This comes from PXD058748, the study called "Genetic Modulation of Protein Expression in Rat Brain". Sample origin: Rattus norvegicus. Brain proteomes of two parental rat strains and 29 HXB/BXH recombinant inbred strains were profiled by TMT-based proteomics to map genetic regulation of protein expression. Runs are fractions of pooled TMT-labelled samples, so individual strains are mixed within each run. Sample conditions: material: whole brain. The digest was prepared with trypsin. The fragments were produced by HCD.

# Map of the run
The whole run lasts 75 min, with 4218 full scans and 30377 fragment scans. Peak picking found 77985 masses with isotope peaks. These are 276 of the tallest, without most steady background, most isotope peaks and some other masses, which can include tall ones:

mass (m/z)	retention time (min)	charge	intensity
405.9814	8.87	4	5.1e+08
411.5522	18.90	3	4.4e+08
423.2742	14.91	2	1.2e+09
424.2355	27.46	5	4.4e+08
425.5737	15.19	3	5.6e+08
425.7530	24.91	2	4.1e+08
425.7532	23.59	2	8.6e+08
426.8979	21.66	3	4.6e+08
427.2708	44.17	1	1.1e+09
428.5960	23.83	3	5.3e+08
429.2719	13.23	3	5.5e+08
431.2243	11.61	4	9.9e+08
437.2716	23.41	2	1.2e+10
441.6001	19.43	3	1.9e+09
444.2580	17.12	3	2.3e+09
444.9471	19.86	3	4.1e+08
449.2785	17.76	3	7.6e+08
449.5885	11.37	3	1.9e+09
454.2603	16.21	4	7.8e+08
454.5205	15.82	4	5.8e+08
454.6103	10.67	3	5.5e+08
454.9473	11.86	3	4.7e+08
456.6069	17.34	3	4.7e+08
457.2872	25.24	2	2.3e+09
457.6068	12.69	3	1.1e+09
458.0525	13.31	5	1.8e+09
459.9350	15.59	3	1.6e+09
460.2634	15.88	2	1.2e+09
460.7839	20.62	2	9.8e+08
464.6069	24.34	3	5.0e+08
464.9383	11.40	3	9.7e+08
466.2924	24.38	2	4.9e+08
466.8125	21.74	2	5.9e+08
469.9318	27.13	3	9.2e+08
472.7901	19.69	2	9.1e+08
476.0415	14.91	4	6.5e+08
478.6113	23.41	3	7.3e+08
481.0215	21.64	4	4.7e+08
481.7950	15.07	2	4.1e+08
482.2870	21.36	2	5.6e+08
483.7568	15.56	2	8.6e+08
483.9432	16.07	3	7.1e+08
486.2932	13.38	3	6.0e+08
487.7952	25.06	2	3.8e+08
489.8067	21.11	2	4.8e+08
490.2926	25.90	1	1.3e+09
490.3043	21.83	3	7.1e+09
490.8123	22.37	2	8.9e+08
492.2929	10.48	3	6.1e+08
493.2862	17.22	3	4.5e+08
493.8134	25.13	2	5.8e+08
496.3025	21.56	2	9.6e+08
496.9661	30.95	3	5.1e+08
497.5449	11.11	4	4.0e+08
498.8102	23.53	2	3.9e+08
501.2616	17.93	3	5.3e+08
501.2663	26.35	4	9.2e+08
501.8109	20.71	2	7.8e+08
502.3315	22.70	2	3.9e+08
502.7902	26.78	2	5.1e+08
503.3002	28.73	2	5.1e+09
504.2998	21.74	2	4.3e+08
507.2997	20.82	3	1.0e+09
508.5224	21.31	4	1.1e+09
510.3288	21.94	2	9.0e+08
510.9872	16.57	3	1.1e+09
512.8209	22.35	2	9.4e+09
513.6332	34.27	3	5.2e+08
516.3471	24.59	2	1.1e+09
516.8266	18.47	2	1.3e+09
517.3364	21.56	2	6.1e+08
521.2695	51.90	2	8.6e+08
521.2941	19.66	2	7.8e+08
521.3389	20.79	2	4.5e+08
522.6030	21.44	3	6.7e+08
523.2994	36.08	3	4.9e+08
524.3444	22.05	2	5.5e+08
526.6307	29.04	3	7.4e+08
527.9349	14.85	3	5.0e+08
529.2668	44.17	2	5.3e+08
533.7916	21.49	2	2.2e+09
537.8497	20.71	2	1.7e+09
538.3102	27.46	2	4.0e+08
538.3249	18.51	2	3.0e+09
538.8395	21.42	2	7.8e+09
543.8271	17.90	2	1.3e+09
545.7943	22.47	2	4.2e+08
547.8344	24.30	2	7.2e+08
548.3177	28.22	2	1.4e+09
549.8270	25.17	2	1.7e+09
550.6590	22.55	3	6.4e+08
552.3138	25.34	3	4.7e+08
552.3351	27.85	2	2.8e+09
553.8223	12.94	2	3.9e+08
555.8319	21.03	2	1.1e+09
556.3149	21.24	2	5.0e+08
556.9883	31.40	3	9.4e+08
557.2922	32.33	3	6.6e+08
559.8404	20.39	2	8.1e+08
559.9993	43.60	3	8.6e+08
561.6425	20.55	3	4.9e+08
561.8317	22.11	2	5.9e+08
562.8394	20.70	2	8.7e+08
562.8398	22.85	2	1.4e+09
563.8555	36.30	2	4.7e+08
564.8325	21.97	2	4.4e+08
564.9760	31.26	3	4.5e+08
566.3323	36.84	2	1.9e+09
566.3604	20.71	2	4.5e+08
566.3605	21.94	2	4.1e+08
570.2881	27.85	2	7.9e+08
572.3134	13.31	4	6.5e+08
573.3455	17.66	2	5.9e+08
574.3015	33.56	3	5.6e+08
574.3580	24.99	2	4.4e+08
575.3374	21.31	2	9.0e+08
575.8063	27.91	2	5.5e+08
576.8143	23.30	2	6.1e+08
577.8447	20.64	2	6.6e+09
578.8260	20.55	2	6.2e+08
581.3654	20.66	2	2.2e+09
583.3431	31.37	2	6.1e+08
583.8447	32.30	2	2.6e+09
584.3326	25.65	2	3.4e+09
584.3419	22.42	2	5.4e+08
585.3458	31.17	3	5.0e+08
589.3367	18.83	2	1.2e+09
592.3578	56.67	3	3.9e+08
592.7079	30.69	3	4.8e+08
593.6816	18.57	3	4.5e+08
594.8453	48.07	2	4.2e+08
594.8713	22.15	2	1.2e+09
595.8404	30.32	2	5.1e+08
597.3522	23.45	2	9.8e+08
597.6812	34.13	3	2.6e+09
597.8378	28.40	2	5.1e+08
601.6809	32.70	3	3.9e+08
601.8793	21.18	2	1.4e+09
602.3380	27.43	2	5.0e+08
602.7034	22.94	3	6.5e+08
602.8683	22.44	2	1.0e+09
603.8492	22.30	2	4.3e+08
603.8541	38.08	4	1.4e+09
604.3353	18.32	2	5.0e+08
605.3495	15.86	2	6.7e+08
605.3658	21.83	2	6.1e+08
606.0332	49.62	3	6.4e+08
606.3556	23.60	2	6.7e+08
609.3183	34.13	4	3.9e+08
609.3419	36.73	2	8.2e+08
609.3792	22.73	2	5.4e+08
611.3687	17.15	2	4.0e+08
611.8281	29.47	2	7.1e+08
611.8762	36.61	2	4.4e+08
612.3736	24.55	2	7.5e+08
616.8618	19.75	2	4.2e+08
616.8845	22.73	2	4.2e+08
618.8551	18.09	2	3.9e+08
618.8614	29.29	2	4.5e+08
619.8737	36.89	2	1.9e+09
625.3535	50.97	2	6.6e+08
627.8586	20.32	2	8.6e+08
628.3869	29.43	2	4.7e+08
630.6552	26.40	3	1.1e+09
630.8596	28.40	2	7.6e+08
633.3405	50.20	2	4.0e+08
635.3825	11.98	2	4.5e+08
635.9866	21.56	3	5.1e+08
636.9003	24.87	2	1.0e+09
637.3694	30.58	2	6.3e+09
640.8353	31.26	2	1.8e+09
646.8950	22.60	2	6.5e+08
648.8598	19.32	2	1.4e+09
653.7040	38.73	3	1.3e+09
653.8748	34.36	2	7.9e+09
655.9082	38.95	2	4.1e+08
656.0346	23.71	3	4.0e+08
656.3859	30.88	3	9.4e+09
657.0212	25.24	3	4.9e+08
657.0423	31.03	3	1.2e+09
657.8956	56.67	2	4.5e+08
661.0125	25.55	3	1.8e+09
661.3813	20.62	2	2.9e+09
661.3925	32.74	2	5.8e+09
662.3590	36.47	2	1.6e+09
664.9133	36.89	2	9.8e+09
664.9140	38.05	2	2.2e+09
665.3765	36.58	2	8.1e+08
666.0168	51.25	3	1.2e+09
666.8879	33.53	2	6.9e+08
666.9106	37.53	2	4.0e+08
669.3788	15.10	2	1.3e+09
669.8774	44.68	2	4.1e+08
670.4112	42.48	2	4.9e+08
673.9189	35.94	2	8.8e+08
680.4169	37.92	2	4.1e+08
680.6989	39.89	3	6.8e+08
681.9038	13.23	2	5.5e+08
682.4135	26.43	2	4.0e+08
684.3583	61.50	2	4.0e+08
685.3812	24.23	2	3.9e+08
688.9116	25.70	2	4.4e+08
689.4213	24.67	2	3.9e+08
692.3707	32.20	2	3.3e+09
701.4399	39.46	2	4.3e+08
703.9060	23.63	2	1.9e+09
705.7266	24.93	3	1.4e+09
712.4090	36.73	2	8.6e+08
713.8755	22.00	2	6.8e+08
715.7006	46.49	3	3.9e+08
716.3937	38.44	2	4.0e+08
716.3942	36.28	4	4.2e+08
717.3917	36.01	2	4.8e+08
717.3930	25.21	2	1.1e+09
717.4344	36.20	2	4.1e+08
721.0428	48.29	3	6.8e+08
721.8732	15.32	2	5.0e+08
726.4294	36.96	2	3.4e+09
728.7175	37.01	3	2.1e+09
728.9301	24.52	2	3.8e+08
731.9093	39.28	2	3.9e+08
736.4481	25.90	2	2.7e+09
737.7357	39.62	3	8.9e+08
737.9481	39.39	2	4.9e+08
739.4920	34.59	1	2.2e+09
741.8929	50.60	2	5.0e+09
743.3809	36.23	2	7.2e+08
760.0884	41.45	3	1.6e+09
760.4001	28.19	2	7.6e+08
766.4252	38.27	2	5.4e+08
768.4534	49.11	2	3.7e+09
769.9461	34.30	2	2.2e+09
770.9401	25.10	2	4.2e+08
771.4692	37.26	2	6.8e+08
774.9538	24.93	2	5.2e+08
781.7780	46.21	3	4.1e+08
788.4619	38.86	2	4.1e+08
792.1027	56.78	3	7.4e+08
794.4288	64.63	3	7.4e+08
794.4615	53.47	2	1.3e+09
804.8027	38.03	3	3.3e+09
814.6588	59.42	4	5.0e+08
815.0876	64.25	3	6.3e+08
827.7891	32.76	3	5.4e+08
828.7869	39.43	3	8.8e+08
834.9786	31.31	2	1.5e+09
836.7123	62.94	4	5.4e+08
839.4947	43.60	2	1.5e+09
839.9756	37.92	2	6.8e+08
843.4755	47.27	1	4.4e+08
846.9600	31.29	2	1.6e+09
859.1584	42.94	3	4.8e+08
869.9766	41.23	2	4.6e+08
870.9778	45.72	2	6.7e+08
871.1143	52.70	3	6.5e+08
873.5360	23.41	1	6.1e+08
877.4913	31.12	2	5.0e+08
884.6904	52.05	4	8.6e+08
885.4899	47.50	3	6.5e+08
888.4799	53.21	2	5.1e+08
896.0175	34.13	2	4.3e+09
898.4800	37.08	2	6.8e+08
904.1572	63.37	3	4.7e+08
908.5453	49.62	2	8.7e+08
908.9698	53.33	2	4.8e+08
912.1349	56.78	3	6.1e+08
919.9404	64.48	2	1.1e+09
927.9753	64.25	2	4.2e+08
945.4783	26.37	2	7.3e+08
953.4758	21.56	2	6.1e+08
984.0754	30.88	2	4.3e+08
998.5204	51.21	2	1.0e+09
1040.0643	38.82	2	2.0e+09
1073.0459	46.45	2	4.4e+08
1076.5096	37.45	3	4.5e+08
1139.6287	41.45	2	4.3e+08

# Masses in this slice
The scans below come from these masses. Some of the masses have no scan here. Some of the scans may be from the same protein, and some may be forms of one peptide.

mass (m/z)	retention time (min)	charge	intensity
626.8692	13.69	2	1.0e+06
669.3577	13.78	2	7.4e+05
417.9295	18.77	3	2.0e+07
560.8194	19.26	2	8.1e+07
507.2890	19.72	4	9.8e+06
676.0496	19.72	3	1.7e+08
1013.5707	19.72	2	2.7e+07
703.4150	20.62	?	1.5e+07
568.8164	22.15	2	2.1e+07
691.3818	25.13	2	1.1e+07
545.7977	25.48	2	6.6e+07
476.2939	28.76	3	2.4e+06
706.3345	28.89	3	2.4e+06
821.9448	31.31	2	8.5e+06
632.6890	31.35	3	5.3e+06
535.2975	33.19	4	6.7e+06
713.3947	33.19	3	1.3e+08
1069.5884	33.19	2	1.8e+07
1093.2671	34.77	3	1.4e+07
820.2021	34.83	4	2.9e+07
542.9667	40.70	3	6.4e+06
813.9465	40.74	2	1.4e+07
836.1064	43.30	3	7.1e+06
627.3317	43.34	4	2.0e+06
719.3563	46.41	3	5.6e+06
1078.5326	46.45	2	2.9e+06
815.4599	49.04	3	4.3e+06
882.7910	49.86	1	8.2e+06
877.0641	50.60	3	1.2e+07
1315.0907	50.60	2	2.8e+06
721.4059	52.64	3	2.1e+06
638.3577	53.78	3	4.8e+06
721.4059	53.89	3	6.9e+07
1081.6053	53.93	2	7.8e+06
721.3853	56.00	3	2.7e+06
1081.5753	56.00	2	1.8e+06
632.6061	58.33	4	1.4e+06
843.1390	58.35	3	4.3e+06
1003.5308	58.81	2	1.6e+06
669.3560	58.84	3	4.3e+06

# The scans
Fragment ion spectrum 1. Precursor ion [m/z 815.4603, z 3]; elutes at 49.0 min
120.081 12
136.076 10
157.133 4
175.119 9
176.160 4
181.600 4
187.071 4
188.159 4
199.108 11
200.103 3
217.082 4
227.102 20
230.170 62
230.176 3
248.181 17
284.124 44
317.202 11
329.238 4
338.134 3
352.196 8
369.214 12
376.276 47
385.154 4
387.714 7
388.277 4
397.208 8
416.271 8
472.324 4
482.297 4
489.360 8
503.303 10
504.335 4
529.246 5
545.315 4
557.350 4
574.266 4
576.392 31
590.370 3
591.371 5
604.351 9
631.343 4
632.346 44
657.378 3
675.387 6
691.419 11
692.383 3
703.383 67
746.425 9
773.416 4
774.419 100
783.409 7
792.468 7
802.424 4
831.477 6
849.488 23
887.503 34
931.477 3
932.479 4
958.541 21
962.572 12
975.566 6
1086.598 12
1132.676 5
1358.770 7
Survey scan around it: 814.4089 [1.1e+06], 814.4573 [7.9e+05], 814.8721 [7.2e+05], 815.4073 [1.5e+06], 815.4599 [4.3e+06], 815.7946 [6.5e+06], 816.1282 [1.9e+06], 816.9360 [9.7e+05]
Annotation: 376.276 [y1+]; 489.360 [y2+]; 576.392 [y3+]; 691.419 [y4+]; 792.468 [y5+]; 849.488 [y6+]; 962.572 [y7+]; 1132.676 [y9+]; 1358.770 [y11+]; 317.202 [b1+]; 416.271 [b2+]; 503.303 [b3+]; 632.346 [b4+]; 703.383 [b5+]; 774.419 [b6+]; 887.503 [b7+]; 958.541 [b8+]; 1086.598 [b9+]; 831.477 [y6-H2O+]; 388.277 [a2+]; 604.351 [a4+]; 675.387 [a5+]; 746.425 [a6+]; 187.071 [int(EG)]; 199.108 [int(PE-CO)]; 200.103 [int(AQ)]; 217.082 [int(SE)]; 227.102 [int(PE)]; 284.124 [int(PEG)]; 397.208 [int(PEGL)]; 230.170 [whole tag]
Ranked matches:
1) (+229.16)-SVSEAALAQPEGLLGTDSLK(+229.16), probability 99%

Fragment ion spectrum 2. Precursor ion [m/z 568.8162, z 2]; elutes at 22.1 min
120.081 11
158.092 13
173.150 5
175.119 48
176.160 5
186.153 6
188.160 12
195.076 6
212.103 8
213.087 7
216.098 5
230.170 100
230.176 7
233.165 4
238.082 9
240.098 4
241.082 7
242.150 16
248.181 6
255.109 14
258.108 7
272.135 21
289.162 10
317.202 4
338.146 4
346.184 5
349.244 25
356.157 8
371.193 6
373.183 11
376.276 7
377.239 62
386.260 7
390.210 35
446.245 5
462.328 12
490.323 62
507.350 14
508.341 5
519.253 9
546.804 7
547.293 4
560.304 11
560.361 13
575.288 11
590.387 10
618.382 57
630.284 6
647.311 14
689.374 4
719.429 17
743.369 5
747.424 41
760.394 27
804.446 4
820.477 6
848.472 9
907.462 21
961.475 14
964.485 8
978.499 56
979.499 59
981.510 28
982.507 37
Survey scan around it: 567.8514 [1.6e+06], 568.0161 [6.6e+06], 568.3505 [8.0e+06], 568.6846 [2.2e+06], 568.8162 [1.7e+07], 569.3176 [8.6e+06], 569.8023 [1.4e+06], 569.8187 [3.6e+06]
Annotation: 175.119 [y1+]; 289.162 [y2+]; 390.210 [y3+]; 519.253 [y4+]; 647.311 [y5+]; 760.394 [y6+]; 377.239 [b1+]; 490.323 [b2+]; 618.382 [b3+]; 747.424 [b4+]; 848.472 [b5+]; 158.092 [y1-NH3+]; 272.135 [y2-NH3+]; 373.183 [y3-NH3+]; 630.284 [y5-NH3+]; 743.369 [y6-NH3+]; 349.244 [a1+]; 462.328 [a2+]; 590.387 [a3+]; 719.429 [a4+]; 820.477 [a5+]; 560.304 [p-NH3++]; 216.098 [int(TN)]; 240.098 [int(QE-H2O)]; 242.150 [int(LQ)]; 258.108 [int(QE)]; 371.193 [int(LQE)]; 120.081 [immonium F]; 230.170 [whole tag]
Ranked matches:
1) (+229.16)-FLQETNR, probability 99%

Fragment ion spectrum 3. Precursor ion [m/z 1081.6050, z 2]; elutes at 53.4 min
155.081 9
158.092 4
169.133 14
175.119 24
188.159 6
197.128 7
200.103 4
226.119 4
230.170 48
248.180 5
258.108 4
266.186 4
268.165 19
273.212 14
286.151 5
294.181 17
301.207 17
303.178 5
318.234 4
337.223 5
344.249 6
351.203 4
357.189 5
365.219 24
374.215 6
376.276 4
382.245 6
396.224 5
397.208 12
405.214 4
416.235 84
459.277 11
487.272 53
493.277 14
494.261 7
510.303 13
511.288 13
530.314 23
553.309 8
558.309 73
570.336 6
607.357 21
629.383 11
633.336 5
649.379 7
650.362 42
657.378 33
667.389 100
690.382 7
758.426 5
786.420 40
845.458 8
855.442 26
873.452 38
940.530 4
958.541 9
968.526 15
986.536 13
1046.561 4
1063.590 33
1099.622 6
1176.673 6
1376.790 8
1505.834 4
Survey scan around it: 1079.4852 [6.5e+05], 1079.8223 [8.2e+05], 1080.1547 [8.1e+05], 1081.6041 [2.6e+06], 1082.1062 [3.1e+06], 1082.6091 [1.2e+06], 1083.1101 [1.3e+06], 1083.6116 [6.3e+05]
Annotation: 175.119 [y1+]; 303.178 [y2+]; 374.215 [y3+]; 570.336 [y5+]; 667.389 [y6+]; 1063.590 [y10+]; 1176.673 [y11+]; 1376.790 [y13+]; 1505.834 [y14+]; 301.207 [b1+]; 416.235 [b2+]; 487.272 [b3+]; 558.309 [b4+]; 657.378 [b5+]; 786.420 [b6+]; 873.452 [b7+]; 986.536 [b8+]; 1099.622 [b9+]; 158.092 [y1-NH3+]; 286.151 [y2-NH3+]; 357.189 [y3-NH3+]; 553.309 [y5-NH3+]; 650.362 [y6-NH3+]; 1046.561 [y10-NH3+]; 855.442 [b7-H2O+]; 968.526 [b8-H2O+]; 273.212 [a1+]; 459.277 [a3+]; 530.314 [a4+]; 629.383 [a5+]; 758.426 [a6+]; 845.458 [a7+]; 958.541 [a8+]; 155.081 [int(PG)]; 169.133 [int(PV-CO)]; 197.128 [int(PV)]; 200.103 [int(AQ)]; 258.108 [int(DAA)]; 268.165 [int(IPG)]; 294.181 [int(PPV)]; 365.219 [int(PPVA)]; 396.224 [int(PVAQ)]; 397.208 [int(PGLE)]; 493.277 [int(PPVAQ)]; 494.261 [int(PGLEP)]; 230.170 [whole tag]
Ranked matches:
1) (+229.16)-ADAAVESLIPGLEPPVAQR, probability 99%

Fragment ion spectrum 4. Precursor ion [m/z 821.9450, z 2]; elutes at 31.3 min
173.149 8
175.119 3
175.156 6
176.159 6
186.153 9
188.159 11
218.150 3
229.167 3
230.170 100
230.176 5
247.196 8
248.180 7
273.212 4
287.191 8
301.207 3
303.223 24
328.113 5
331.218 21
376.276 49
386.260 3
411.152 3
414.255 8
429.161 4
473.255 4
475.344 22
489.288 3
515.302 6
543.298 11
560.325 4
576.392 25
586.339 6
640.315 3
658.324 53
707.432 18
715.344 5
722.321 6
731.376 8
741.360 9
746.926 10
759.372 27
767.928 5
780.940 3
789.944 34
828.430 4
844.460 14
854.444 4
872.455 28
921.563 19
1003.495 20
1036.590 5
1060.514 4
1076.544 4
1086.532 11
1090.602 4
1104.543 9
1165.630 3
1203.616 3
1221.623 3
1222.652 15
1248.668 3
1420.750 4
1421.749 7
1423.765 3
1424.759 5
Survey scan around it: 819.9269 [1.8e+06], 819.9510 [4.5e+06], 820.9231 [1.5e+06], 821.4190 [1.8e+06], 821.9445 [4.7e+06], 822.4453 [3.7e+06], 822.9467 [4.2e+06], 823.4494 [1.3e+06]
Annotation: 376.276 [y1+]; 475.344 [y2+]; 576.392 [y3+]; 707.432 [y4+]; 921.563 [y6+]; 1036.590 [y7+]; 1165.630 [y8+]; 331.218 [b1+]; 722.321 [b4+]; 1248.668 [y9-CH4SO+]; 414.255 [b2-CH4SO+]; 543.298 [b3-CH4SO+]; 658.324 [b4-CH4SO+]; 759.372 [b5-CH4SO+]; 872.455 [b6-CH4SO+]; 1003.495 [b7-CH4SO+]; 1104.543 [b8-CH4SO+]; 1203.616 [b9-CH4SO+]; 303.223 [a1+]; 789.944 [p-CH4SO++]; 230.170 [whole tag]
Ranked matches:
1) (+229.16)-TM(+15.99)EDTLMTVK(+229.16), probability 99%

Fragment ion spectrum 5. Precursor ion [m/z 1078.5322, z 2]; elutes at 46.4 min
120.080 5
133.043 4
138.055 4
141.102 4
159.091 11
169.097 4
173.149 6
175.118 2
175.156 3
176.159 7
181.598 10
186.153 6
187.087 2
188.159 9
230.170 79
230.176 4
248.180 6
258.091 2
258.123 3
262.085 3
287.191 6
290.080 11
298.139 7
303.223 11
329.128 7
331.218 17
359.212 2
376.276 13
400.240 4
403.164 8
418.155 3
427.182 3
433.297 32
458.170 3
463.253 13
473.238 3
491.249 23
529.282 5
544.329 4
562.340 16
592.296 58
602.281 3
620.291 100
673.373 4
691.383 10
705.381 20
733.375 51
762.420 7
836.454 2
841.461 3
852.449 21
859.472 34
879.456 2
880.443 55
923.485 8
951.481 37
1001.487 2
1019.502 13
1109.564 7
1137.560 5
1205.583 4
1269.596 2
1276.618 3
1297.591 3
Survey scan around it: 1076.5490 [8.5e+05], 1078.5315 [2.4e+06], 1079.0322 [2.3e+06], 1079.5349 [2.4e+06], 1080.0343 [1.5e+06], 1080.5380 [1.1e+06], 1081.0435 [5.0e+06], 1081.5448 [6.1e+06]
Annotation: 376.276 [y1+]; 433.297 [y2+]; 562.340 [y3+]; 691.383 [y4+]; 762.420 [y5+]; 859.472 [y6+]; 1019.502 [y7+]; 1205.583 [y8+]; 1276.618 [y9+]; 331.218 [b1+]; 491.249 [b2+]; 620.291 [b3+]; 733.375 [b4+]; 880.443 [b5+]; 951.481 [b6+]; 1137.560 [b7+]; 1297.591 [b8+]; 544.329 [y3-H2O+]; 673.373 [y4-H2O+]; 841.461 [y6-H2O+]; 1001.487 [y7-H2O+]; 473.238 [b2-H2O+]; 602.281 [b3-H2O+]; 303.223 [a1+]; 463.253 [a2+]; 592.296 [a3+]; 705.381 [a4+]; 852.449 [a5+]; 923.485 [a6+]; 1109.564 [a7+]; 1269.596 [a8+]; 141.102 [int(PA-CO)]; 169.097 [int(PA)]; 258.091 [int(C(+57.02)P)]; 258.123 [int(AW)]; 262.085 [int(C(+57.02)E-CO)]; 290.080 [int(C(+57.02)E)]; 298.139 [int(PAE)]; 329.128 [int(C(+57.02)PA)]; 403.164 [int(C(+57.02)EI)]; 418.155 [int(AWC(+57.02))]; 427.182 [int(PAEE)]; 458.170 [int(C(+57.02)PAE)]; 120.080 [immonium F]; 133.043 [immonium C(cam)]; 159.091 [immonium W]; 230.170 [whole tag]
Ranked matches:
1) (+229.16)-TC(+57.02)EIFAWC(+57.02)PAEEGK(+229.16), probability 99%

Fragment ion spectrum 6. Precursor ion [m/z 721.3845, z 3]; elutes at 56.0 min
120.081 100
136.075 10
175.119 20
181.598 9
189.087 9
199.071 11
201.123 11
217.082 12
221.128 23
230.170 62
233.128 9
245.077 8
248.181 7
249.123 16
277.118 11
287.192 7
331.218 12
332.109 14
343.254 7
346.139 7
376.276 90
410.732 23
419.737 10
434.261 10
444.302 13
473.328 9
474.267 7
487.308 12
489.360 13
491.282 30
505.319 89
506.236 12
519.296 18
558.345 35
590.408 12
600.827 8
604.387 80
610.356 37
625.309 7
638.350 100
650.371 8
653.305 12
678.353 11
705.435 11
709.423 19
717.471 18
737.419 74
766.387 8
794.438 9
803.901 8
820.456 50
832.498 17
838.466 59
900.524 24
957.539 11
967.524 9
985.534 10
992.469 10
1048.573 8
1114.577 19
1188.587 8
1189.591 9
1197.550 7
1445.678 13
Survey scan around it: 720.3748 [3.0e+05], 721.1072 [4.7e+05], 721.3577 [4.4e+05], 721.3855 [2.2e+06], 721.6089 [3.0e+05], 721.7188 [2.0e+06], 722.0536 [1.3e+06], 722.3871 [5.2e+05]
Annotation: 376.276 [y1+]; 505.319 [y2+]; 604.387 [y3+]; 717.471 [y4+]; 832.498 [y5+]; 1048.573 [y7+]; 287.192 [b1+]; 434.261 [b2+]; 491.282 [b3+]; 638.350 [b4+]; 737.419 [b5+]; 838.466 [b6+]; 985.534 [b7+]; 1114.577 [b8+]; 1445.678 [b11+]; 487.308 [y2-H2O+]; 820.456 [b6-H2O+]; 967.524 [b7-H2O+]; 610.356 [a4+]; 709.423 [a5+]; 957.539 [a7+]; 189.087 [int(ES-CO)]; 199.071 [int(ES-H2O)]; 201.123 [int(VT)]; 217.082 [int(ES)]; 221.128 [int(TF-CO)]; 245.077 [int(ED)]; 249.123 [int(TF)]; 277.118 [int(FE)]; 332.109 [int(SED)]; 120.081 [immonium F]; 230.170 [whole tag]
Ranked matches:
1) (+229.16)-GFGFVTFESEDIVEK(+229.16), probability 99%

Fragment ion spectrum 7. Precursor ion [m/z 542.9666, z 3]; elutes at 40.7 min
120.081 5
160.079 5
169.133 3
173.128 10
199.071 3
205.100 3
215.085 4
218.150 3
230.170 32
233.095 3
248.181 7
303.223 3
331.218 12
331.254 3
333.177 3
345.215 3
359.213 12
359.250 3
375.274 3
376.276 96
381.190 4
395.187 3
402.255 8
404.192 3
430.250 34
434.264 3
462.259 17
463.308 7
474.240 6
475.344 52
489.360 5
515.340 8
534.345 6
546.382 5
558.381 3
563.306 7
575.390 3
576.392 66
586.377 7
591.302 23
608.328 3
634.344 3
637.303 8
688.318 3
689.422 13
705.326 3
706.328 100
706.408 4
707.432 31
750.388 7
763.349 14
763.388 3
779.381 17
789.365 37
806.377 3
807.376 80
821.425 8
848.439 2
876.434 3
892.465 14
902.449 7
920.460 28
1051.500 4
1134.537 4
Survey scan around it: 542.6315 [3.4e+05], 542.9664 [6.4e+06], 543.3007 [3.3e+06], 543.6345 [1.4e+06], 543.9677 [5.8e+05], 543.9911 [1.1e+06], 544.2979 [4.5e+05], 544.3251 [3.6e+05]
Compared with scan 4, the neutral mass is about 16.00 Da lighter. Shared peaks include scan 4's b1+, y1+, y2+, y3+ and y4+. Shifted by that mass: that scan's b4+ to 706.328.
Annotation: 376.276 [y1+]; 475.344 [y2+]; 576.392 [y3+]; 707.432 [y4+]; 331.218 [b1+]; 462.259 [b2+]; 591.302 [b3+]; 706.328 [b4+]; 807.376 [b5+]; 920.460 [b6+]; 1051.500 [b7+]; 359.250 [y1-NH3+]; 558.381 [y3-H2O+]; 689.422 [y4-H2O+]; 345.215 [y4-H2O++]; 688.318 [b4-H2O+]; 789.365 [b5-H2O+]; 902.449 [b6-H2O+]; 1134.537 [b8-H2O+]; 303.223 [a1+]; 434.264 [a2+]; 563.306 [a3+]; 779.381 [a5+]; 892.465 [a6+]; 205.100 [int(MT-CO)]; 215.085 [int(MT-H2O)]; 233.095 [int(MT)]; 230.170 [whole tag]
Ranked matches:
1) (+229.16)-TMEDTLMTVK(+229.16), probability 99%

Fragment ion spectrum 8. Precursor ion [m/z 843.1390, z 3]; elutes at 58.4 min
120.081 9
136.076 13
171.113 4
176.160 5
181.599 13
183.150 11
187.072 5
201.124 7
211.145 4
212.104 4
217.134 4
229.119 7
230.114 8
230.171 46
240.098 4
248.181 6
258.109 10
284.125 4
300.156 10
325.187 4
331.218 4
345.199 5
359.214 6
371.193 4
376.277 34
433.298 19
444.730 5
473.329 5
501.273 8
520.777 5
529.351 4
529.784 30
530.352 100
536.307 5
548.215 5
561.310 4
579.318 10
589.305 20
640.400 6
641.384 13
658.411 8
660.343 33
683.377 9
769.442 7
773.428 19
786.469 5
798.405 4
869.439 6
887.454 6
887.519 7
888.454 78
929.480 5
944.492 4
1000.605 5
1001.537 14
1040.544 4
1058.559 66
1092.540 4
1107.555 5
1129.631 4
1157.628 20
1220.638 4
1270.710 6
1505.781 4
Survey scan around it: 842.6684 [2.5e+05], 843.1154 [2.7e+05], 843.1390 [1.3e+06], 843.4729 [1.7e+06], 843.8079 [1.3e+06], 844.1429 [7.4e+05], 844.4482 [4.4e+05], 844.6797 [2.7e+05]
Annotation: 376.277 [y1+]; 433.298 [y2+]; 530.352 [y3+]; 658.411 [y4+]; 786.469 [y5+]; 887.519 [y6+]; 1000.605 [y7+]; 359.214 [b1+]; 589.305 [b3+]; 660.343 [b4+]; 773.428 [b5+]; 888.454 [b6+]; 1001.537 [b7+]; 1058.559 [b8+]; 1157.628 [b9+]; 1270.710 [b10+]; 640.400 [y4-H2O+]; 641.384 [y4-NH3+]; 769.442 [y5-NH3+]; 1040.544 [b8-H2O+]; 331.218 [a1+]; 561.310 [a3+]; 1129.631 [a9+]; 171.113 [int(LG)]; 187.072 [int(GE)]; 201.124 [int(LD-CO)]; 212.104 [int(TQ-H2O)]; 229.119 [int(LD)]; 230.114 [int(TQ)]; 240.098 [int(GEA-H2O)]; 258.109 [int(GEA)]; 300.156 [int(ALD)]; 371.193 [int(LGEA)]; 230.171 [whole tag]
Ranked matches:
1) (+229.16)-ETEALDLGVLGEALTQQPGK(+229.16), probability 99%

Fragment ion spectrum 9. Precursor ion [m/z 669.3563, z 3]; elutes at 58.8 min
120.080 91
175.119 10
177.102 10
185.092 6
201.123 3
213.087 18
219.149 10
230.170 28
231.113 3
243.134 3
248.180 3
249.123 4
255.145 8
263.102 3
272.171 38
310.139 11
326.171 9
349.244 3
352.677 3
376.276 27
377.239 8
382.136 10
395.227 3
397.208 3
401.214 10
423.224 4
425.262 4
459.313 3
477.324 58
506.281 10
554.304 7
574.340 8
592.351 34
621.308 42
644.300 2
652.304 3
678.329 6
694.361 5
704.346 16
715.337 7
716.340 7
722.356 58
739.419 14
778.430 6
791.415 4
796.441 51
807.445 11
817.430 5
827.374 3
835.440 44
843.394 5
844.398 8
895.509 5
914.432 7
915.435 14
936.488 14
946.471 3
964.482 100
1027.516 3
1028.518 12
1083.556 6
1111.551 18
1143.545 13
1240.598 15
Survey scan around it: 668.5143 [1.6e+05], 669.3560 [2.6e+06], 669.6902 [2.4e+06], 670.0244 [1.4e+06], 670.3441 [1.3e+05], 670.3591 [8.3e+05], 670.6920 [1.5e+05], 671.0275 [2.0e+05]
Annotation: 376.276 [y1+]; 477.324 [y2+]; 592.351 [y3+]; 739.419 [y4+]; 796.441 [y5+]; 895.509 [y6+]; 377.239 [b1+]; 506.281 [b2+]; 621.308 [b3+]; 722.356 [b4+]; 835.440 [b5+]; 964.482 [b6+]; 1111.551 [b7+]; 459.313 [y2-H2O+]; 574.340 [y3-H2O+]; 778.430 [y5-H2O+]; 704.346 [b4-H2O+]; 817.430 [b5-H2O+]; 946.471 [b6-H2O+]; 349.244 [a1+]; 694.361 [a4+]; 807.445 [a5+]; 936.488 [a6+]; 1083.556 [a7+]; 243.134 [int(LE)]; 263.102 [int(FD)]; 120.080 [immonium F]; 230.170 [whole tag]
Ranked matches:
1) (+229.16)-FEDTLEFVGFDTK(+229.16), probability 99%

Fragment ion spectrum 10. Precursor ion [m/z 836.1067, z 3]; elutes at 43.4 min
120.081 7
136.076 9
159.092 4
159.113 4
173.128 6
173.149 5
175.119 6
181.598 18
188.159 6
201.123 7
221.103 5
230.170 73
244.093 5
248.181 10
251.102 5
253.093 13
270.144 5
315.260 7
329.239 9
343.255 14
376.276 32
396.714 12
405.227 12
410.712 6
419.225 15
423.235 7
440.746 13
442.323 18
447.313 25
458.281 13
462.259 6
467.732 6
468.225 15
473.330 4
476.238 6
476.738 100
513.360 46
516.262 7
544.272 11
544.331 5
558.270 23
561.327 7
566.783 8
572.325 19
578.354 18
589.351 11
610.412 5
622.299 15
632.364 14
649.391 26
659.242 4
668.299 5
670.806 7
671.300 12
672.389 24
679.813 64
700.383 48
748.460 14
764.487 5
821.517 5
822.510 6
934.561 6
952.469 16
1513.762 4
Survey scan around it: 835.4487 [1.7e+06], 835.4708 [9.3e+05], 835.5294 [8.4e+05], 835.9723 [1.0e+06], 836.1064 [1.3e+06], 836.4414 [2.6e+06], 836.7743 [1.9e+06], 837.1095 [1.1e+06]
Annotation: 376.276 [y1+]; 447.313 [y2+]; 578.354 [y3+]; 649.391 [y4+]; 748.460 [y5+]; 934.561 [y7+]; 632.364 [y10++]; 329.239 [b1+]; 458.281 [b2+]; 572.325 [b3+]; 700.383 [b4+]; 419.225 [b5++]; 952.469 [b6+]; 476.738 [b6++]; 558.270 [b7++]; 622.299 [b8++]; 679.813 [b9++]; 561.327 [y3-NH3+]; 410.712 [b5-NH3++]; 467.732 [b6-H2O++]; 468.225 [b6-NH3++]; 670.806 [b9-H2O++]; 671.300 [b9-NH3++]; 544.331 [a3+]; 672.389 [a4+]; 244.093 [int(EN)]; 253.093 [int(HD)]; 136.076 [immonium Y]; 230.170 [whole tag]
Ranked matches:
1) (+229.16)-VENQHDYQDITSVVAMAK(+229.16), probability 99%

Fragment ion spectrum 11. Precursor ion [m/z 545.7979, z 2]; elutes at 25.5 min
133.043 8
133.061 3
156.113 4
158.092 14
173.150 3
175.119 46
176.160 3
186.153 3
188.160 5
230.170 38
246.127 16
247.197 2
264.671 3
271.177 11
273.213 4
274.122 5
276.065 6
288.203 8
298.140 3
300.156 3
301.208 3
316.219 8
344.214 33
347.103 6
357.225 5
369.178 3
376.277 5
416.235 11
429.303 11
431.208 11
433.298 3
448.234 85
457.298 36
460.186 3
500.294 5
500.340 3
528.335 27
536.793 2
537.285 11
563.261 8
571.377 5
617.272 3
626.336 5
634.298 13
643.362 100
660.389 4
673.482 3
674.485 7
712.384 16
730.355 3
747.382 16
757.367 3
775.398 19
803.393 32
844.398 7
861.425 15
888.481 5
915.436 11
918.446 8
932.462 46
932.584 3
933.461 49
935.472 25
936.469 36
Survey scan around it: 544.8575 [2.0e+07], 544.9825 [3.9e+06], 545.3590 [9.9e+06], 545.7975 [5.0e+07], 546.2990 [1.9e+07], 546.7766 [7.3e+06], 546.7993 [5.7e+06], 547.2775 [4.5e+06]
Annotation: 175.119 [y1+]; 288.203 [y2+]; 448.234 [y3+]; 563.261 [y4+]; 634.298 [y5+]; 747.382 [y6+]; 344.214 [b1+]; 457.298 [b2+]; 528.335 [b3+]; 643.362 [b4+]; 803.393 [b5+]; 158.092 [y1-NH3+]; 271.177 [y2-NH3+]; 431.208 [y3-NH3+]; 617.272 [y5-NH3+]; 730.355 [y6-NH3+]; 626.336 [b4-NH3+]; 316.219 [a1+]; 429.303 [a2+]; 500.340 [a3+]; 775.398 [a5+]; 536.793 [p-H2O++]; 537.285 [p-NH3++]; 246.127 [int(C(+57.02)L-CO)]; 274.122 [int(C(+57.02)L)]; 276.065 [int(DC(+57.02))]; 300.156 [int(LAD)]; 347.103 [int(ADC(+57.02))]; 460.186 [int(LADC(+57.02))]; 133.043 [immonium C(cam)]; 230.170 [whole tag]
Ranked matches:
1) (+229.16)-NLADC(+57.02)LR, probability 99%

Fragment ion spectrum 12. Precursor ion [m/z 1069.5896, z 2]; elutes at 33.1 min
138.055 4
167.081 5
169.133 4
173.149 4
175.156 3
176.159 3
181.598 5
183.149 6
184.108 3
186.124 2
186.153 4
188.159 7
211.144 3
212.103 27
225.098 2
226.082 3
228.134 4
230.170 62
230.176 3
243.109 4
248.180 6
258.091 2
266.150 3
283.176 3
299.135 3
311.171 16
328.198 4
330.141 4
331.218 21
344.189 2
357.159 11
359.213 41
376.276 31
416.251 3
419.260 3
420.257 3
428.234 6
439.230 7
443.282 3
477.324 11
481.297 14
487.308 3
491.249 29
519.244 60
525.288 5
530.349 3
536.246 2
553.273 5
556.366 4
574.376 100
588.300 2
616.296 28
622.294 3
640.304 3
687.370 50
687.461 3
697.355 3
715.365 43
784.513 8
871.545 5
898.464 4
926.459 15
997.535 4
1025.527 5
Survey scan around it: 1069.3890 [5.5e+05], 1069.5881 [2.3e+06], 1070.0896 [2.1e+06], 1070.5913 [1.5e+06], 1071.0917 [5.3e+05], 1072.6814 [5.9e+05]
Annotation: 376.276 [y1+]; 477.324 [y2+]; 574.376 [y3+]; 687.461 [y4+]; 784.513 [y5+]; 871.545 [y6+]; 359.213 [b1+]; 519.244 [b2+]; 616.296 [b3+]; 715.365 [b4+]; 926.459 [b6+]; 1025.527 [b7+]; 556.366 [y3-H2O+]; 697.355 [b4-H2O+]; 331.218 [a1+]; 491.249 [a2+]; 588.300 [a3+]; 687.370 [a4+]; 898.464 [a6+]; 997.535 [a7+]; 183.149 [int(PI-CO)]; 184.108 [int(PN-CO)]; 211.144 [int(PI)]; 212.103 [int(PN)]; 228.134 [int(VQ)]; 243.109 [int(QN)]; 258.091 [int(C(+57.02)P)]; 299.135 [int(NSP)]; 311.171 [int(VPN)]; 330.141 [int(QNS)]; 357.159 [int(C(+57.02)PV)]; 439.230 [int(PNVQ)]; 553.273 [int(PNVQN)]; 640.304 [int(PNVQNS)]; 230.170 [whole tag]
Ranked matches:
1) (+229.16)-EC(+57.02)PVPNVQNSPIPTK(+229.16), probability 99%

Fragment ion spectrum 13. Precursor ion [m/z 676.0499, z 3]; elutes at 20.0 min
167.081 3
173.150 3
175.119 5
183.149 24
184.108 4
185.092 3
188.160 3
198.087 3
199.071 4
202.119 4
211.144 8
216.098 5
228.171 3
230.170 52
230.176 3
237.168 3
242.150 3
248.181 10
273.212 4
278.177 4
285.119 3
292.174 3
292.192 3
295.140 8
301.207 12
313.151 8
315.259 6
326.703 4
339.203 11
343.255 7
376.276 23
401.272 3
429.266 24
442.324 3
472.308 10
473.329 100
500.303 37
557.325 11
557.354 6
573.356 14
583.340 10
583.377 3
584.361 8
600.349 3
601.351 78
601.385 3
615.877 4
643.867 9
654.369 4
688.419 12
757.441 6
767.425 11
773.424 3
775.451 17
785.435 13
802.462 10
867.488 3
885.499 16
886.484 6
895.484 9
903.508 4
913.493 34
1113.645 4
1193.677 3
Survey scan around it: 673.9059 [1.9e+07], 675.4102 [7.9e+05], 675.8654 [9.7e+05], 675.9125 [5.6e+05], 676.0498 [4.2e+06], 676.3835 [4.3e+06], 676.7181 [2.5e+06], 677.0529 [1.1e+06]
Annotation: 376.276 [y1+]; 473.329 [y2+]; 237.168 [y2++]; 601.385 [y3+]; 688.419 [y4+]; 775.451 [y5+]; 903.508 [y6+]; 1113.645 [y8+]; 557.325 [y8++]; 301.207 [b1+]; 429.266 [b2+]; 500.303 [b3+]; 601.351 [b4+]; 785.435 [b6+]; 913.493 [b7+]; 583.377 [y3-H2O+]; 584.361 [y3-NH3+]; 757.441 [y5-H2O+]; 885.499 [y6-H2O+]; 886.484 [y6-NH3+]; 583.340 [b4-H2O+]; 767.425 [b6-H2O+]; 895.484 [b7-H2O+]; 273.212 [a1+]; 401.272 [a2+]; 472.308 [a3+]; 573.356 [a4+]; 167.081 [int(PS-H2O)]; 183.149 [int(PL-CO)]; 185.092 [int(PS)]; 198.087 [int(SQ-H2O)]; 211.144 [int(PL)]; 216.098 [int(SQ)]; 242.150 [int(LQ)]; 295.140 [int(PSQ-H2O)]; 313.151 [int(PSQ)]; 339.203 [int(QPL)]; 230.170 [whole tag]
Ranked matches:
1) (+229.16)-AQATPSQPLQSSQPK(+229.16), probability 99%

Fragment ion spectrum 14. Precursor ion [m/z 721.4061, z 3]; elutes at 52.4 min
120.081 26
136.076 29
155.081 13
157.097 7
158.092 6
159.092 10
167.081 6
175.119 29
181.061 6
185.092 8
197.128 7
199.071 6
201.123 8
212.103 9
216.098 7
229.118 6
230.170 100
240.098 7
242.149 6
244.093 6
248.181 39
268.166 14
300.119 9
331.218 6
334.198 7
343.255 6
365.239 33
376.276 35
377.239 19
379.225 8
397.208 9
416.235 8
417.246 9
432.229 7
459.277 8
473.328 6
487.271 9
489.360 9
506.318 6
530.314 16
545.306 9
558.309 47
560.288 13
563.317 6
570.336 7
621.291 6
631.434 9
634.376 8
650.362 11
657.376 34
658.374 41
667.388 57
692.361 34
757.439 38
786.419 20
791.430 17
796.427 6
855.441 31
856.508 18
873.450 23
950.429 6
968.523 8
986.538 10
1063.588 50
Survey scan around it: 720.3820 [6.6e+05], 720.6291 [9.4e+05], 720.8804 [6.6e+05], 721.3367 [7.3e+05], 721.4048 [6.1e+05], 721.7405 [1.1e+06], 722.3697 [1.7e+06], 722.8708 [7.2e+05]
The same neutral mass as scan 3, at another charge. The peaks in common include that scan's b5+, b6+, b7+, b8+, y1+, y5+, y6+ and y10+.
Annotation: 175.119 [y1+]; 570.336 [y5+]; 667.388 [y6+]; 334.198 [y6++]; 796.427 [y7+]; 1063.588 [y10+]; 416.235 [b2+]; 487.271 [b3+]; 558.309 [b4+]; 657.376 [b5+]; 786.419 [b6+]; 873.450 [b7+]; 986.538 [b8+]; 158.092 [y1-NH3+]; 650.362 [y6-NH3+]; 855.441 [b7-H2O+]; 968.523 [b8-H2O+]; 459.277 [a3+]; 530.314 [a4+]; 242.149 [int(AAV)]; 268.166 [int(IPG)]; 397.208 [int(PGLE)]; 230.170 [whole tag]
Ranked matches:
1) (+229.16)-ADAAVESLIPGLEPPVAQR, probability 99%

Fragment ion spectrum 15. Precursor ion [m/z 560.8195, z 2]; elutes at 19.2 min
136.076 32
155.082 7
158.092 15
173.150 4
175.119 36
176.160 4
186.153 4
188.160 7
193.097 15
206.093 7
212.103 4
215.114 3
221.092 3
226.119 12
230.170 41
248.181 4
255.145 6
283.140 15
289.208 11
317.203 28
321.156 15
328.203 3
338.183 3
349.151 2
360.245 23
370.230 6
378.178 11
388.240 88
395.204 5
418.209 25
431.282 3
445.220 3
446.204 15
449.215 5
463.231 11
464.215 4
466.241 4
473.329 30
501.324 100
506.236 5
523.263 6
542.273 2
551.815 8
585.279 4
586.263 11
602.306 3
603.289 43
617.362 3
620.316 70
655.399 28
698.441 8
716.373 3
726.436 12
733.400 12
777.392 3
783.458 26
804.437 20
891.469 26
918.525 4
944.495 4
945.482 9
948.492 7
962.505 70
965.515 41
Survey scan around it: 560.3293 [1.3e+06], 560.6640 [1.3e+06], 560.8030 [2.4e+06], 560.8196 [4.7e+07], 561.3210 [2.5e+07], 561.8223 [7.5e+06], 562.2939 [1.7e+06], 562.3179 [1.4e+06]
Annotation: 175.119 [y1+]; 338.183 [y2+]; 395.204 [y3+]; 733.400 [y7+]; 388.240 [b2+]; 726.436 [b6+]; 783.458 [b7+]; 158.092 [y1-NH3+]; 321.156 [y2-NH3+]; 378.178 [y3-NH3+]; 716.373 [y7-NH3+]; 370.230 [b2-H2O+]; 360.245 [a2+]; 431.282 [a3+]; 698.441 [a6+]; 551.815 [p-H2O++]; 136.076 [immonium Y]; 230.170 [whole tag]
Ranked matches:
1) (+229.16)-GTAAVPGYR, probability 40%
2) another sequence or form, probability 60%

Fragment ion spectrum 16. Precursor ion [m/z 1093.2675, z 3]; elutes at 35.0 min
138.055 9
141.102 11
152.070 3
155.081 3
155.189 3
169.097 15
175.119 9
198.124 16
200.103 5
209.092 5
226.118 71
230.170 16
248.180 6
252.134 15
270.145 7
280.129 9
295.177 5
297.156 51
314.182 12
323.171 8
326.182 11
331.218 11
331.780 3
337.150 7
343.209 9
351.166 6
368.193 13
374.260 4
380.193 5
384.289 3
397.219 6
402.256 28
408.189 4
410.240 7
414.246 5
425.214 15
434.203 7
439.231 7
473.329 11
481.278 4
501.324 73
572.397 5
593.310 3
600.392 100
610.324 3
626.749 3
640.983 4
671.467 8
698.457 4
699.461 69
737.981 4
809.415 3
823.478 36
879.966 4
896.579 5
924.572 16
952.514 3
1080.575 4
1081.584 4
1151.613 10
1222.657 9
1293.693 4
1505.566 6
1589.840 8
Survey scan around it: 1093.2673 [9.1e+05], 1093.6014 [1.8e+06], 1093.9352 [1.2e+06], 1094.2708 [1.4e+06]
Annotation: 175.119 [y1+]; 343.209 [y3+]; 414.246 [y4+]; 823.478 [y8+]; 952.514 [y9+]; 1080.575 [y10+]; 1151.613 [y11+]; 1222.657 [y12+]; 1293.693 [y13+]; 1589.840 [y16+]; 331.218 [b1+]; 402.256 [b2+]; 501.324 [b3+]; 600.392 [b4+]; 699.461 [b5+]; 924.572 [b7+]; 326.182 [y3-NH3+]; 397.219 [y4-NH3+]; 374.260 [a2+]; 473.329 [a3+]; 572.397 [a4+]; 671.467 [a5+]; 896.579 [a7+]; 141.102 [int(PA-CO)]; 169.097 [int(PA)]; 198.124 [int(PQ-CO)]; 200.103 [int(QA)]; 226.118 [int(PQ)]; 252.134 [int(PAT-H2O)]; 270.145 [int(PAT)]; 297.156 [int(PQA)]; 323.171 [int(PQP)]; 368.193 [int(AQPA)]; 410.240 [int(PAIQ)]; 425.214 [int(QPQA)]; 439.231 [int(PQAAA)]; 481.278 [int(PAIQA)]; 230.170 [whole tag]; 1081.584 [y10+ M+1]
Ranked matches:
1) (+229.16)-TAVVVPQPQAQPATAPQAAAAQEPAIQAPAR, probability 99%

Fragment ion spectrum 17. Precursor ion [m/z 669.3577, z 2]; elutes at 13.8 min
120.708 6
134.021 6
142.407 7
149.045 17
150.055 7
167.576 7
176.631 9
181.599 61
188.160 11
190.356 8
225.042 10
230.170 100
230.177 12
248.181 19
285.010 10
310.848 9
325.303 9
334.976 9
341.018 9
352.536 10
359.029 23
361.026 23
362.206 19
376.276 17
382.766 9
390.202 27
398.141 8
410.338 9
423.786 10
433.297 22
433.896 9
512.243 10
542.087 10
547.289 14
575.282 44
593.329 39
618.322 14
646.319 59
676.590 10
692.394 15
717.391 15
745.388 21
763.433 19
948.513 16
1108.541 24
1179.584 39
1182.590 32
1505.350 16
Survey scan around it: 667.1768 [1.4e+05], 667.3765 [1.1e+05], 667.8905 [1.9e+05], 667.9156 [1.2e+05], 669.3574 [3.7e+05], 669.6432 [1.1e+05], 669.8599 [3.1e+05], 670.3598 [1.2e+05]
Annotation: 376.276 [y1+]; 433.297 [y2+]; 593.329 [y3+]; 692.394 [y4+]; 763.433 [y5+]; 948.513 [y7+]; 390.202 [b1+]; 575.282 [b3+]; 646.319 [b4+]; 745.388 [b5+]; 362.206 [a1+]; 547.289 [a3+]; 618.322 [a4+]; 717.391 [a5+]; 230.170 [whole tag]
Ranked matches:
1) (+229.16)-C(+57.02)GQAVC(+57.02)GK(+229.16), probability 99%

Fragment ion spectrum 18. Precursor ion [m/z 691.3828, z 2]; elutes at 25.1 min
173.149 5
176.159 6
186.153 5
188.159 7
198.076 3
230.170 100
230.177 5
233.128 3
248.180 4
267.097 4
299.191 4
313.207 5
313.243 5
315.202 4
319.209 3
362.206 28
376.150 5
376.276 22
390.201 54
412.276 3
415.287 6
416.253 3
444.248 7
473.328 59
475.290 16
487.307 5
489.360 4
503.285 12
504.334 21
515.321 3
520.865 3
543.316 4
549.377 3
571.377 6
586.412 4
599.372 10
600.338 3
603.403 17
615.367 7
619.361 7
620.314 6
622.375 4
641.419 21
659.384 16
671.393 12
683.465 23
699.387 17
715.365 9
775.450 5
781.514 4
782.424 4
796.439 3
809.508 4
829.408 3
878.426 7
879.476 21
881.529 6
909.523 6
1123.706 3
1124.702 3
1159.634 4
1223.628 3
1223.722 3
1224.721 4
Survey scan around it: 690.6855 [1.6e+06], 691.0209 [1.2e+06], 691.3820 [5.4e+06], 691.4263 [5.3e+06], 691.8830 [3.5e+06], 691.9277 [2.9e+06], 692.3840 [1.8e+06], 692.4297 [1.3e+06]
Annotation: 376.276 [y1+]; 504.334 [y2+]; 619.361 [y3+]; 782.424 [y4+]; 879.476 [y5+]; 390.201 [b1+]; 503.285 [b2+]; 600.338 [b3+]; 878.426 [b5+]; 487.307 [y2-NH3+]; 362.206 [a1+]; 475.290 [a2+]; 376.150 [int(PYD)]; 230.170 [whole tag]
Ranked matches:
1) (+229.16)-C(+57.02)IPYDQK(+229.16), probability 50%
2) (+229.16)-C(+57.02)LPYDQK(+229.16), probability 50%
I/L variants: identical fragment masses.

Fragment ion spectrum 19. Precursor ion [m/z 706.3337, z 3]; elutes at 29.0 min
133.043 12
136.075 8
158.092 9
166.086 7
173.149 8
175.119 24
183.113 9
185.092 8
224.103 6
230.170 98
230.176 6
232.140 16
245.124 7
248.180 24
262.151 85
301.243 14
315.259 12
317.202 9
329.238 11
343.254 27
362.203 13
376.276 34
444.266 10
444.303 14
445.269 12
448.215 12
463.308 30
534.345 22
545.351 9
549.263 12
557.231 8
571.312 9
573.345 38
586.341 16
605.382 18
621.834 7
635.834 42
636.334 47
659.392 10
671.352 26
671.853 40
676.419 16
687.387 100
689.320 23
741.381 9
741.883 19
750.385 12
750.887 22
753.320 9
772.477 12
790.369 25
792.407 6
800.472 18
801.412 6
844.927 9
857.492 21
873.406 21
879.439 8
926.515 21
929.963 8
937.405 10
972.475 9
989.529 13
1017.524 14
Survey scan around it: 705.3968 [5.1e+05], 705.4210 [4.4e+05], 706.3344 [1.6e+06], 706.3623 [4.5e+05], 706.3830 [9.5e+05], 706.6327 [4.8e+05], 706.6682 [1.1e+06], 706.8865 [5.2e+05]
Annotation: 175.119 [y1+]; 262.151 [y2+]; 448.215 [y4+]; 549.263 [y5+]; 753.320 [y7+]; 343.254 [b1+]; 444.303 [b2+]; 573.345 [b3+]; 687.387 [b4+]; 800.472 [b5+]; 857.492 [b6+]; 1017.524 [b7+]; 158.092 [y1-NH3+]; 245.124 [y2-NH3+]; 689.320 [y7-CH4SO+]; 790.369 [y8-CH4SO+]; 937.405 [y9-CH4SO+]; 315.259 [a1+]; 545.351 [a3+]; 659.392 [a4+]; 772.477 [a5+]; 989.529 [a7+]; 133.043 [immonium C(cam)]; 230.170 [whole tag]
Ranked matches:
1) (+229.16)-ITENIGC(+57.02)VM(+15.99)TGM(+15.99)TADSR, probability 99%

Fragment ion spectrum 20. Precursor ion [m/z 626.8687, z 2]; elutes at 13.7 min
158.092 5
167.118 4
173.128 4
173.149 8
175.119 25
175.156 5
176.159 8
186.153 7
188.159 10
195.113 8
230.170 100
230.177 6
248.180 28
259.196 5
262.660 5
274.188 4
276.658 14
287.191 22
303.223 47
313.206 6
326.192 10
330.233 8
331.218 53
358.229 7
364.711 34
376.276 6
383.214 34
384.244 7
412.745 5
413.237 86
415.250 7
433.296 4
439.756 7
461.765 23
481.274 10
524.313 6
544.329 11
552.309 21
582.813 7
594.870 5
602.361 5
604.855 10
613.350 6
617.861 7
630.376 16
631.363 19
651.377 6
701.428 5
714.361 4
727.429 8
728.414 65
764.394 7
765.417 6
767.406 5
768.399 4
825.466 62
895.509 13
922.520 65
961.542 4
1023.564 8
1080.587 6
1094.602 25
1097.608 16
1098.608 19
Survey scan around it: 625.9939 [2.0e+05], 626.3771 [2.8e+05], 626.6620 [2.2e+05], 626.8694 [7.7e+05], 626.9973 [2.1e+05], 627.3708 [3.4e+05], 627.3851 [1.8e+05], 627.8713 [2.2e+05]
Annotation: 175.119 [y1+]; 274.188 [y2+]; 602.361 [y5+]; 701.428 [y6+]; 895.509 [y8+]; 358.229 [b1+]; 415.250 [b2+]; 552.309 [b3+]; 651.377 [b4+]; 326.192 [b4++]; 765.417 [b5+]; 383.214 [b5++]; 439.756 [b6++]; 158.092 [y1-NH3+]; 961.542 [b7-H2O+]; 481.274 [b7-H2O++]; 330.233 [a1+]; 524.313 [a3+]; 617.861 [p-H2O++]; 230.170 [whole tag]
Ranked matches:
1) (+229.16)-QGHVNLTVR, probability 99%

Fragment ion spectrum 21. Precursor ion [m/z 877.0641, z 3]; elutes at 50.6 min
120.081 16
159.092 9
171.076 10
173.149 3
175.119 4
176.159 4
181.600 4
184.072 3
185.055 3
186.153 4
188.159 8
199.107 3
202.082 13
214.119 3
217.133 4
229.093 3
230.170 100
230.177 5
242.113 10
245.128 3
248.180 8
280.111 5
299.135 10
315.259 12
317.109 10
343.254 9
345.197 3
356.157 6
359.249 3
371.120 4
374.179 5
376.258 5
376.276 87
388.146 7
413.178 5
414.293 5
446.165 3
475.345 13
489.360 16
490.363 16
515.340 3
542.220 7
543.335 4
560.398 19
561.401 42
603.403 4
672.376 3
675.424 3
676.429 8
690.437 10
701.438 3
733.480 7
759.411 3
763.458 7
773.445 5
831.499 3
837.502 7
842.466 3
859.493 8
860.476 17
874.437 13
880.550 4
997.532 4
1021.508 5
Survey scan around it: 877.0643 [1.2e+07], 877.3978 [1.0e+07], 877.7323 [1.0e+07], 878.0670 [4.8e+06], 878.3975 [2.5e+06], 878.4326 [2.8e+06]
Annotation: 376.276 [y1+]; 475.345 [y2+]; 603.403 [y3+]; 690.437 [y4+]; 837.502 [y5+]; 997.532 [y6+]; 171.076 [b2+]; 242.113 [b3+]; 299.135 [b4+]; 356.157 [b5+]; 413.178 [b6+]; 359.249 [y1-NH3+]; 214.119 [a3+]; 229.093 [int(GGN)]; 542.220 [int(PTGGND)]; 120.081 [immonium F]; 159.092 [immonium W]; 230.170 [whole tag]
Ranked matches:
1) (+42.01)-AGAGGGGC(+57.02)PTGGNDFQWC(+57.02)FSQVK(+229.16), probability 99%

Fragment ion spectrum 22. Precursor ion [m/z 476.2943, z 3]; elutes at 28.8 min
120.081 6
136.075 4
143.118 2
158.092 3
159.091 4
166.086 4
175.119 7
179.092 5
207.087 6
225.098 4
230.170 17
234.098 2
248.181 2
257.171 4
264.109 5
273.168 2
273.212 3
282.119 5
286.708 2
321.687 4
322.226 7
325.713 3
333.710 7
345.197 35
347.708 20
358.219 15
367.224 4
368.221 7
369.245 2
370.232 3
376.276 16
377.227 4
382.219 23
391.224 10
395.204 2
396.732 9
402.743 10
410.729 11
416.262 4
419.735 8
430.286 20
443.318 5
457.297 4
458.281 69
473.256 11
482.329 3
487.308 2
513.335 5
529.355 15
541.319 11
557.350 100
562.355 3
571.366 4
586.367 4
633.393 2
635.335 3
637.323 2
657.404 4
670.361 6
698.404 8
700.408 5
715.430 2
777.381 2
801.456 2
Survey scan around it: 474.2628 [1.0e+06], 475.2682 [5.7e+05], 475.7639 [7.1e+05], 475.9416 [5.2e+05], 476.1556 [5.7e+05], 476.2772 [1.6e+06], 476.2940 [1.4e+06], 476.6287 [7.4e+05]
Annotation: 376.276 [y1+]; 513.335 [y2+]; 257.171 [y2++]; 458.281 [b2+]; 571.366 [b3+]; 700.408 [b4+]; 801.456 [b5+]; 430.286 [a2+]; 230.170 [whole tag]
Ranked matches:
1) (+229.16)-VELETLHK(+229.16), probability 75%
2) another sequence or form, probability 25%

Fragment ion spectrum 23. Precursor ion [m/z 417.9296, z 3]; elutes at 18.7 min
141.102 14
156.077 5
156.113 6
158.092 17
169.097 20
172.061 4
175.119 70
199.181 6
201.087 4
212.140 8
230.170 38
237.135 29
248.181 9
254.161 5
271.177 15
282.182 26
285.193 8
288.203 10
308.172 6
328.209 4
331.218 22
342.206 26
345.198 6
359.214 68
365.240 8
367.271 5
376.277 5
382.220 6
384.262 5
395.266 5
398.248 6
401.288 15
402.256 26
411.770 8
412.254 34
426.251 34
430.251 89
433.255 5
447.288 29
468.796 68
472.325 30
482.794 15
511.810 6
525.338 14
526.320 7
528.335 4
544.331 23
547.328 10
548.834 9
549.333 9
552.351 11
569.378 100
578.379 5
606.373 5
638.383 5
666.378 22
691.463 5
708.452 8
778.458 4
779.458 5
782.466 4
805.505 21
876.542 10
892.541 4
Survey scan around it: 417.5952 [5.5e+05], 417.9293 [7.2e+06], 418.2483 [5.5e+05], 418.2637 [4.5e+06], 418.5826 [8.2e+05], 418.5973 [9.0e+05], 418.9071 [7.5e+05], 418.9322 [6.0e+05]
Annotation: 175.119 [y1+]; 288.203 [y2+]; 401.288 [y3+]; 472.325 [y4+]; 569.378 [y5+]; 285.193 [y5++]; 411.770 [y7++]; 447.288 [y8++]; 359.214 [b1+]; 430.251 [b2+]; 342.206 [b4++]; 426.251 [b6++]; 482.794 [b7++]; 158.092 [y1-NH3+]; 271.177 [y2-NH3+]; 384.262 [y3-NH3+]; 552.351 [y5-NH3+]; 708.452 [y6-NH3+]; 805.505 [y7-NH3+]; 876.542 [y8-NH3+]; 666.378 [b4-NH3+]; 382.220 [b5-NH3++]; 331.218 [a1+]; 402.256 [a2+]; 412.254 [p-NH3+++]; 141.102 [int(AP-CO)]; 169.097 [int(AP)]; 254.161 [int(PR)]; 282.182 [int(PAL)]; 395.266 [int(PALL)]; 230.170 [whole tag]
Ranked matches:
1) (+229.16)-EAPRPALLR, probability 99%

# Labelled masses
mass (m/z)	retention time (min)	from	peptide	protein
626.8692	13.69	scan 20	(+229.16)-QGHVNLTVR	Magi1
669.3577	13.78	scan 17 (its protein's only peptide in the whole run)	(+229.16)-C(+57.02)GQAVC(+57.02)GK(+229.16)	Wdfy1 (rests on one peptide)
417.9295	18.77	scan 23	(+229.16)-EAPRPALLR	P2rx7
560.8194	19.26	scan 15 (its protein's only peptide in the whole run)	(+229.16)-GTAAVPGYR (only a guess)	Khdrbs2, if the peptide is right (rests on one peptide)
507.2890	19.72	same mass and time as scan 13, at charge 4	(+229.16)-AQATPSQPLQSSQPK(+229.16)	Aak1
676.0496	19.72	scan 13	(+229.16)-AQATPSQPLQSSQPK(+229.16)	Aak1
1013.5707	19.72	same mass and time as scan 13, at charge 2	(+229.16)-AQATPSQPLQSSQPK(+229.16)	Aak1
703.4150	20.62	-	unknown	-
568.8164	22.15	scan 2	(+229.16)-FLQETNR	Cul4b
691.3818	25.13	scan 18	(+229.16)-C(+57.02)IPYDQK(+229.16) (I or L uncertain)	P2rx7
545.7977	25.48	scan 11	(+229.16)-NLADC(+57.02)LR	Psmb2
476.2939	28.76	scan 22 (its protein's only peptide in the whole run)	(+229.16)-VELETLHK(+229.16) (uncertain)	Dnajc1, if the peptide is right (rests on one peptide)
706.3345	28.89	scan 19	(+229.16)-ITENIGC(+57.02)VM(+15.99)TGM(+15.99)TADSR	Psma6
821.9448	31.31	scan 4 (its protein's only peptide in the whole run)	(+229.16)-TM(+15.99)EDTLMTVK(+229.16)	Arfip2 (rests on one peptide)
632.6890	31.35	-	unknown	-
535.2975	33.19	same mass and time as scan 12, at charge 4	(+229.16)-EC(+57.02)PVPNVQNSPIPTK(+229.16)	Aak1
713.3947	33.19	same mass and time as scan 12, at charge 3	(+229.16)-EC(+57.02)PVPNVQNSPIPTK(+229.16)	Aak1
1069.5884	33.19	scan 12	(+229.16)-EC(+57.02)PVPNVQNSPIPTK(+229.16)	Aak1
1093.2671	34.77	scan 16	(+229.16)-TAVVVPQPQAQPATAPQAAAAQEPAIQAPAR	a variant or close relative of Aak1
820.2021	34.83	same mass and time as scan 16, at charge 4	(+229.16)-TAVVVPQPQAQPATAPQAAAAQEPAIQAPAR	a variant or close relative of Aak1
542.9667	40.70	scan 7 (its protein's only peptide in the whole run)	(+229.16)-TMEDTLMTVK(+229.16)	Arfip2 (rests on one peptide)
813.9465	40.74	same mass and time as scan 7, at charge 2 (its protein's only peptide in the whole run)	(+229.16)-TMEDTLMTVK(+229.16)	Arfip2 (rests on one peptide)
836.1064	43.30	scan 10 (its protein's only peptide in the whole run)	(+229.16)-VENQHDYQDITSVVAMAK(+229.16)	Syn3 (rests on one peptide)
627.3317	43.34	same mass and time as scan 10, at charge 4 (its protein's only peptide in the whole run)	(+229.16)-VENQHDYQDITSVVAMAK(+229.16)	Syn3 (rests on one peptide)
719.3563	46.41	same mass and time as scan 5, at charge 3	(+229.16)-TC(+57.02)EIFAWC(+57.02)PAEEGK(+229.16)	P2rx7
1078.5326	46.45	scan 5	(+229.16)-TC(+57.02)EIFAWC(+57.02)PAEEGK(+229.16)	P2rx7
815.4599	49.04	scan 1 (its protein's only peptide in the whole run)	(+229.16)-SVSEAALAQPEGLLGTDSLK(+229.16)	Lipe (rests on one peptide)
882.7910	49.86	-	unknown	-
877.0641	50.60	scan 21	(+42.01)-AGAGGGGC(+57.02)PTGGNDFQWC(+57.02)FSQVK(+229.16)	Ppp2r2d
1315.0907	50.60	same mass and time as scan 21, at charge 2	(+42.01)-AGAGGGGC(+57.02)PTGGNDFQWC(+57.02)FSQVK(+229.16)	Ppp2r2d
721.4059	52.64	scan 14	(+229.16)-ADAAVESLIPGLEPPVAQR	Aak1
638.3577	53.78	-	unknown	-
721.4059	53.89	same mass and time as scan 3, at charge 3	(+229.16)-ADAAVESLIPGLEPPVAQR	Aak1
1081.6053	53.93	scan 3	(+229.16)-ADAAVESLIPGLEPPVAQR	Aak1
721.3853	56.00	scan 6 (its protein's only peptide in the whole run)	(+229.16)-GFGFVTFESEDIVEK(+229.16)	Msi1 (rests on one peptide)
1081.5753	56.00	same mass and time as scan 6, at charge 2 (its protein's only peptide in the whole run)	(+229.16)-GFGFVTFESEDIVEK(+229.16)	Msi1 (rests on one peptide)
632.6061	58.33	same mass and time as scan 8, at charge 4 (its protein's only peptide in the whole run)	(+229.16)-ETEALDLGVLGEALTQQPGK(+229.16)	Epn3 (rests on one peptide)
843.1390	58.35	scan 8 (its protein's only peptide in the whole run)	(+229.16)-ETEALDLGVLGEALTQQPGK(+229.16)	Epn3 (rests on one peptide)
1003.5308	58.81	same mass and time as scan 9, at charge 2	(+229.16)-FEDTLEFVGFDTK(+229.16)	Cul4b
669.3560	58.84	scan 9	(+229.16)-FEDTLEFVGFDTK(+229.16)	Cul4b

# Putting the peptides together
- Scans 2 and 9: 2 peptides of Cullin-4B (Cul4b, A6JMK5). These scans cover residues 177-189 and 447-453 of its 971 residues.
- Scans 3, 12, 13, 14 and 16: 4 peptides of AP2-associated protein kinase 1 (Aak1, P0C1X8) or of its close relatives.
- Scans 5, 18 and 23: 3 peptides of P2X purinoceptor 7 (P2rx7, Q64663). These scans cover residues 152-158 and 161-183 of its 595 residues.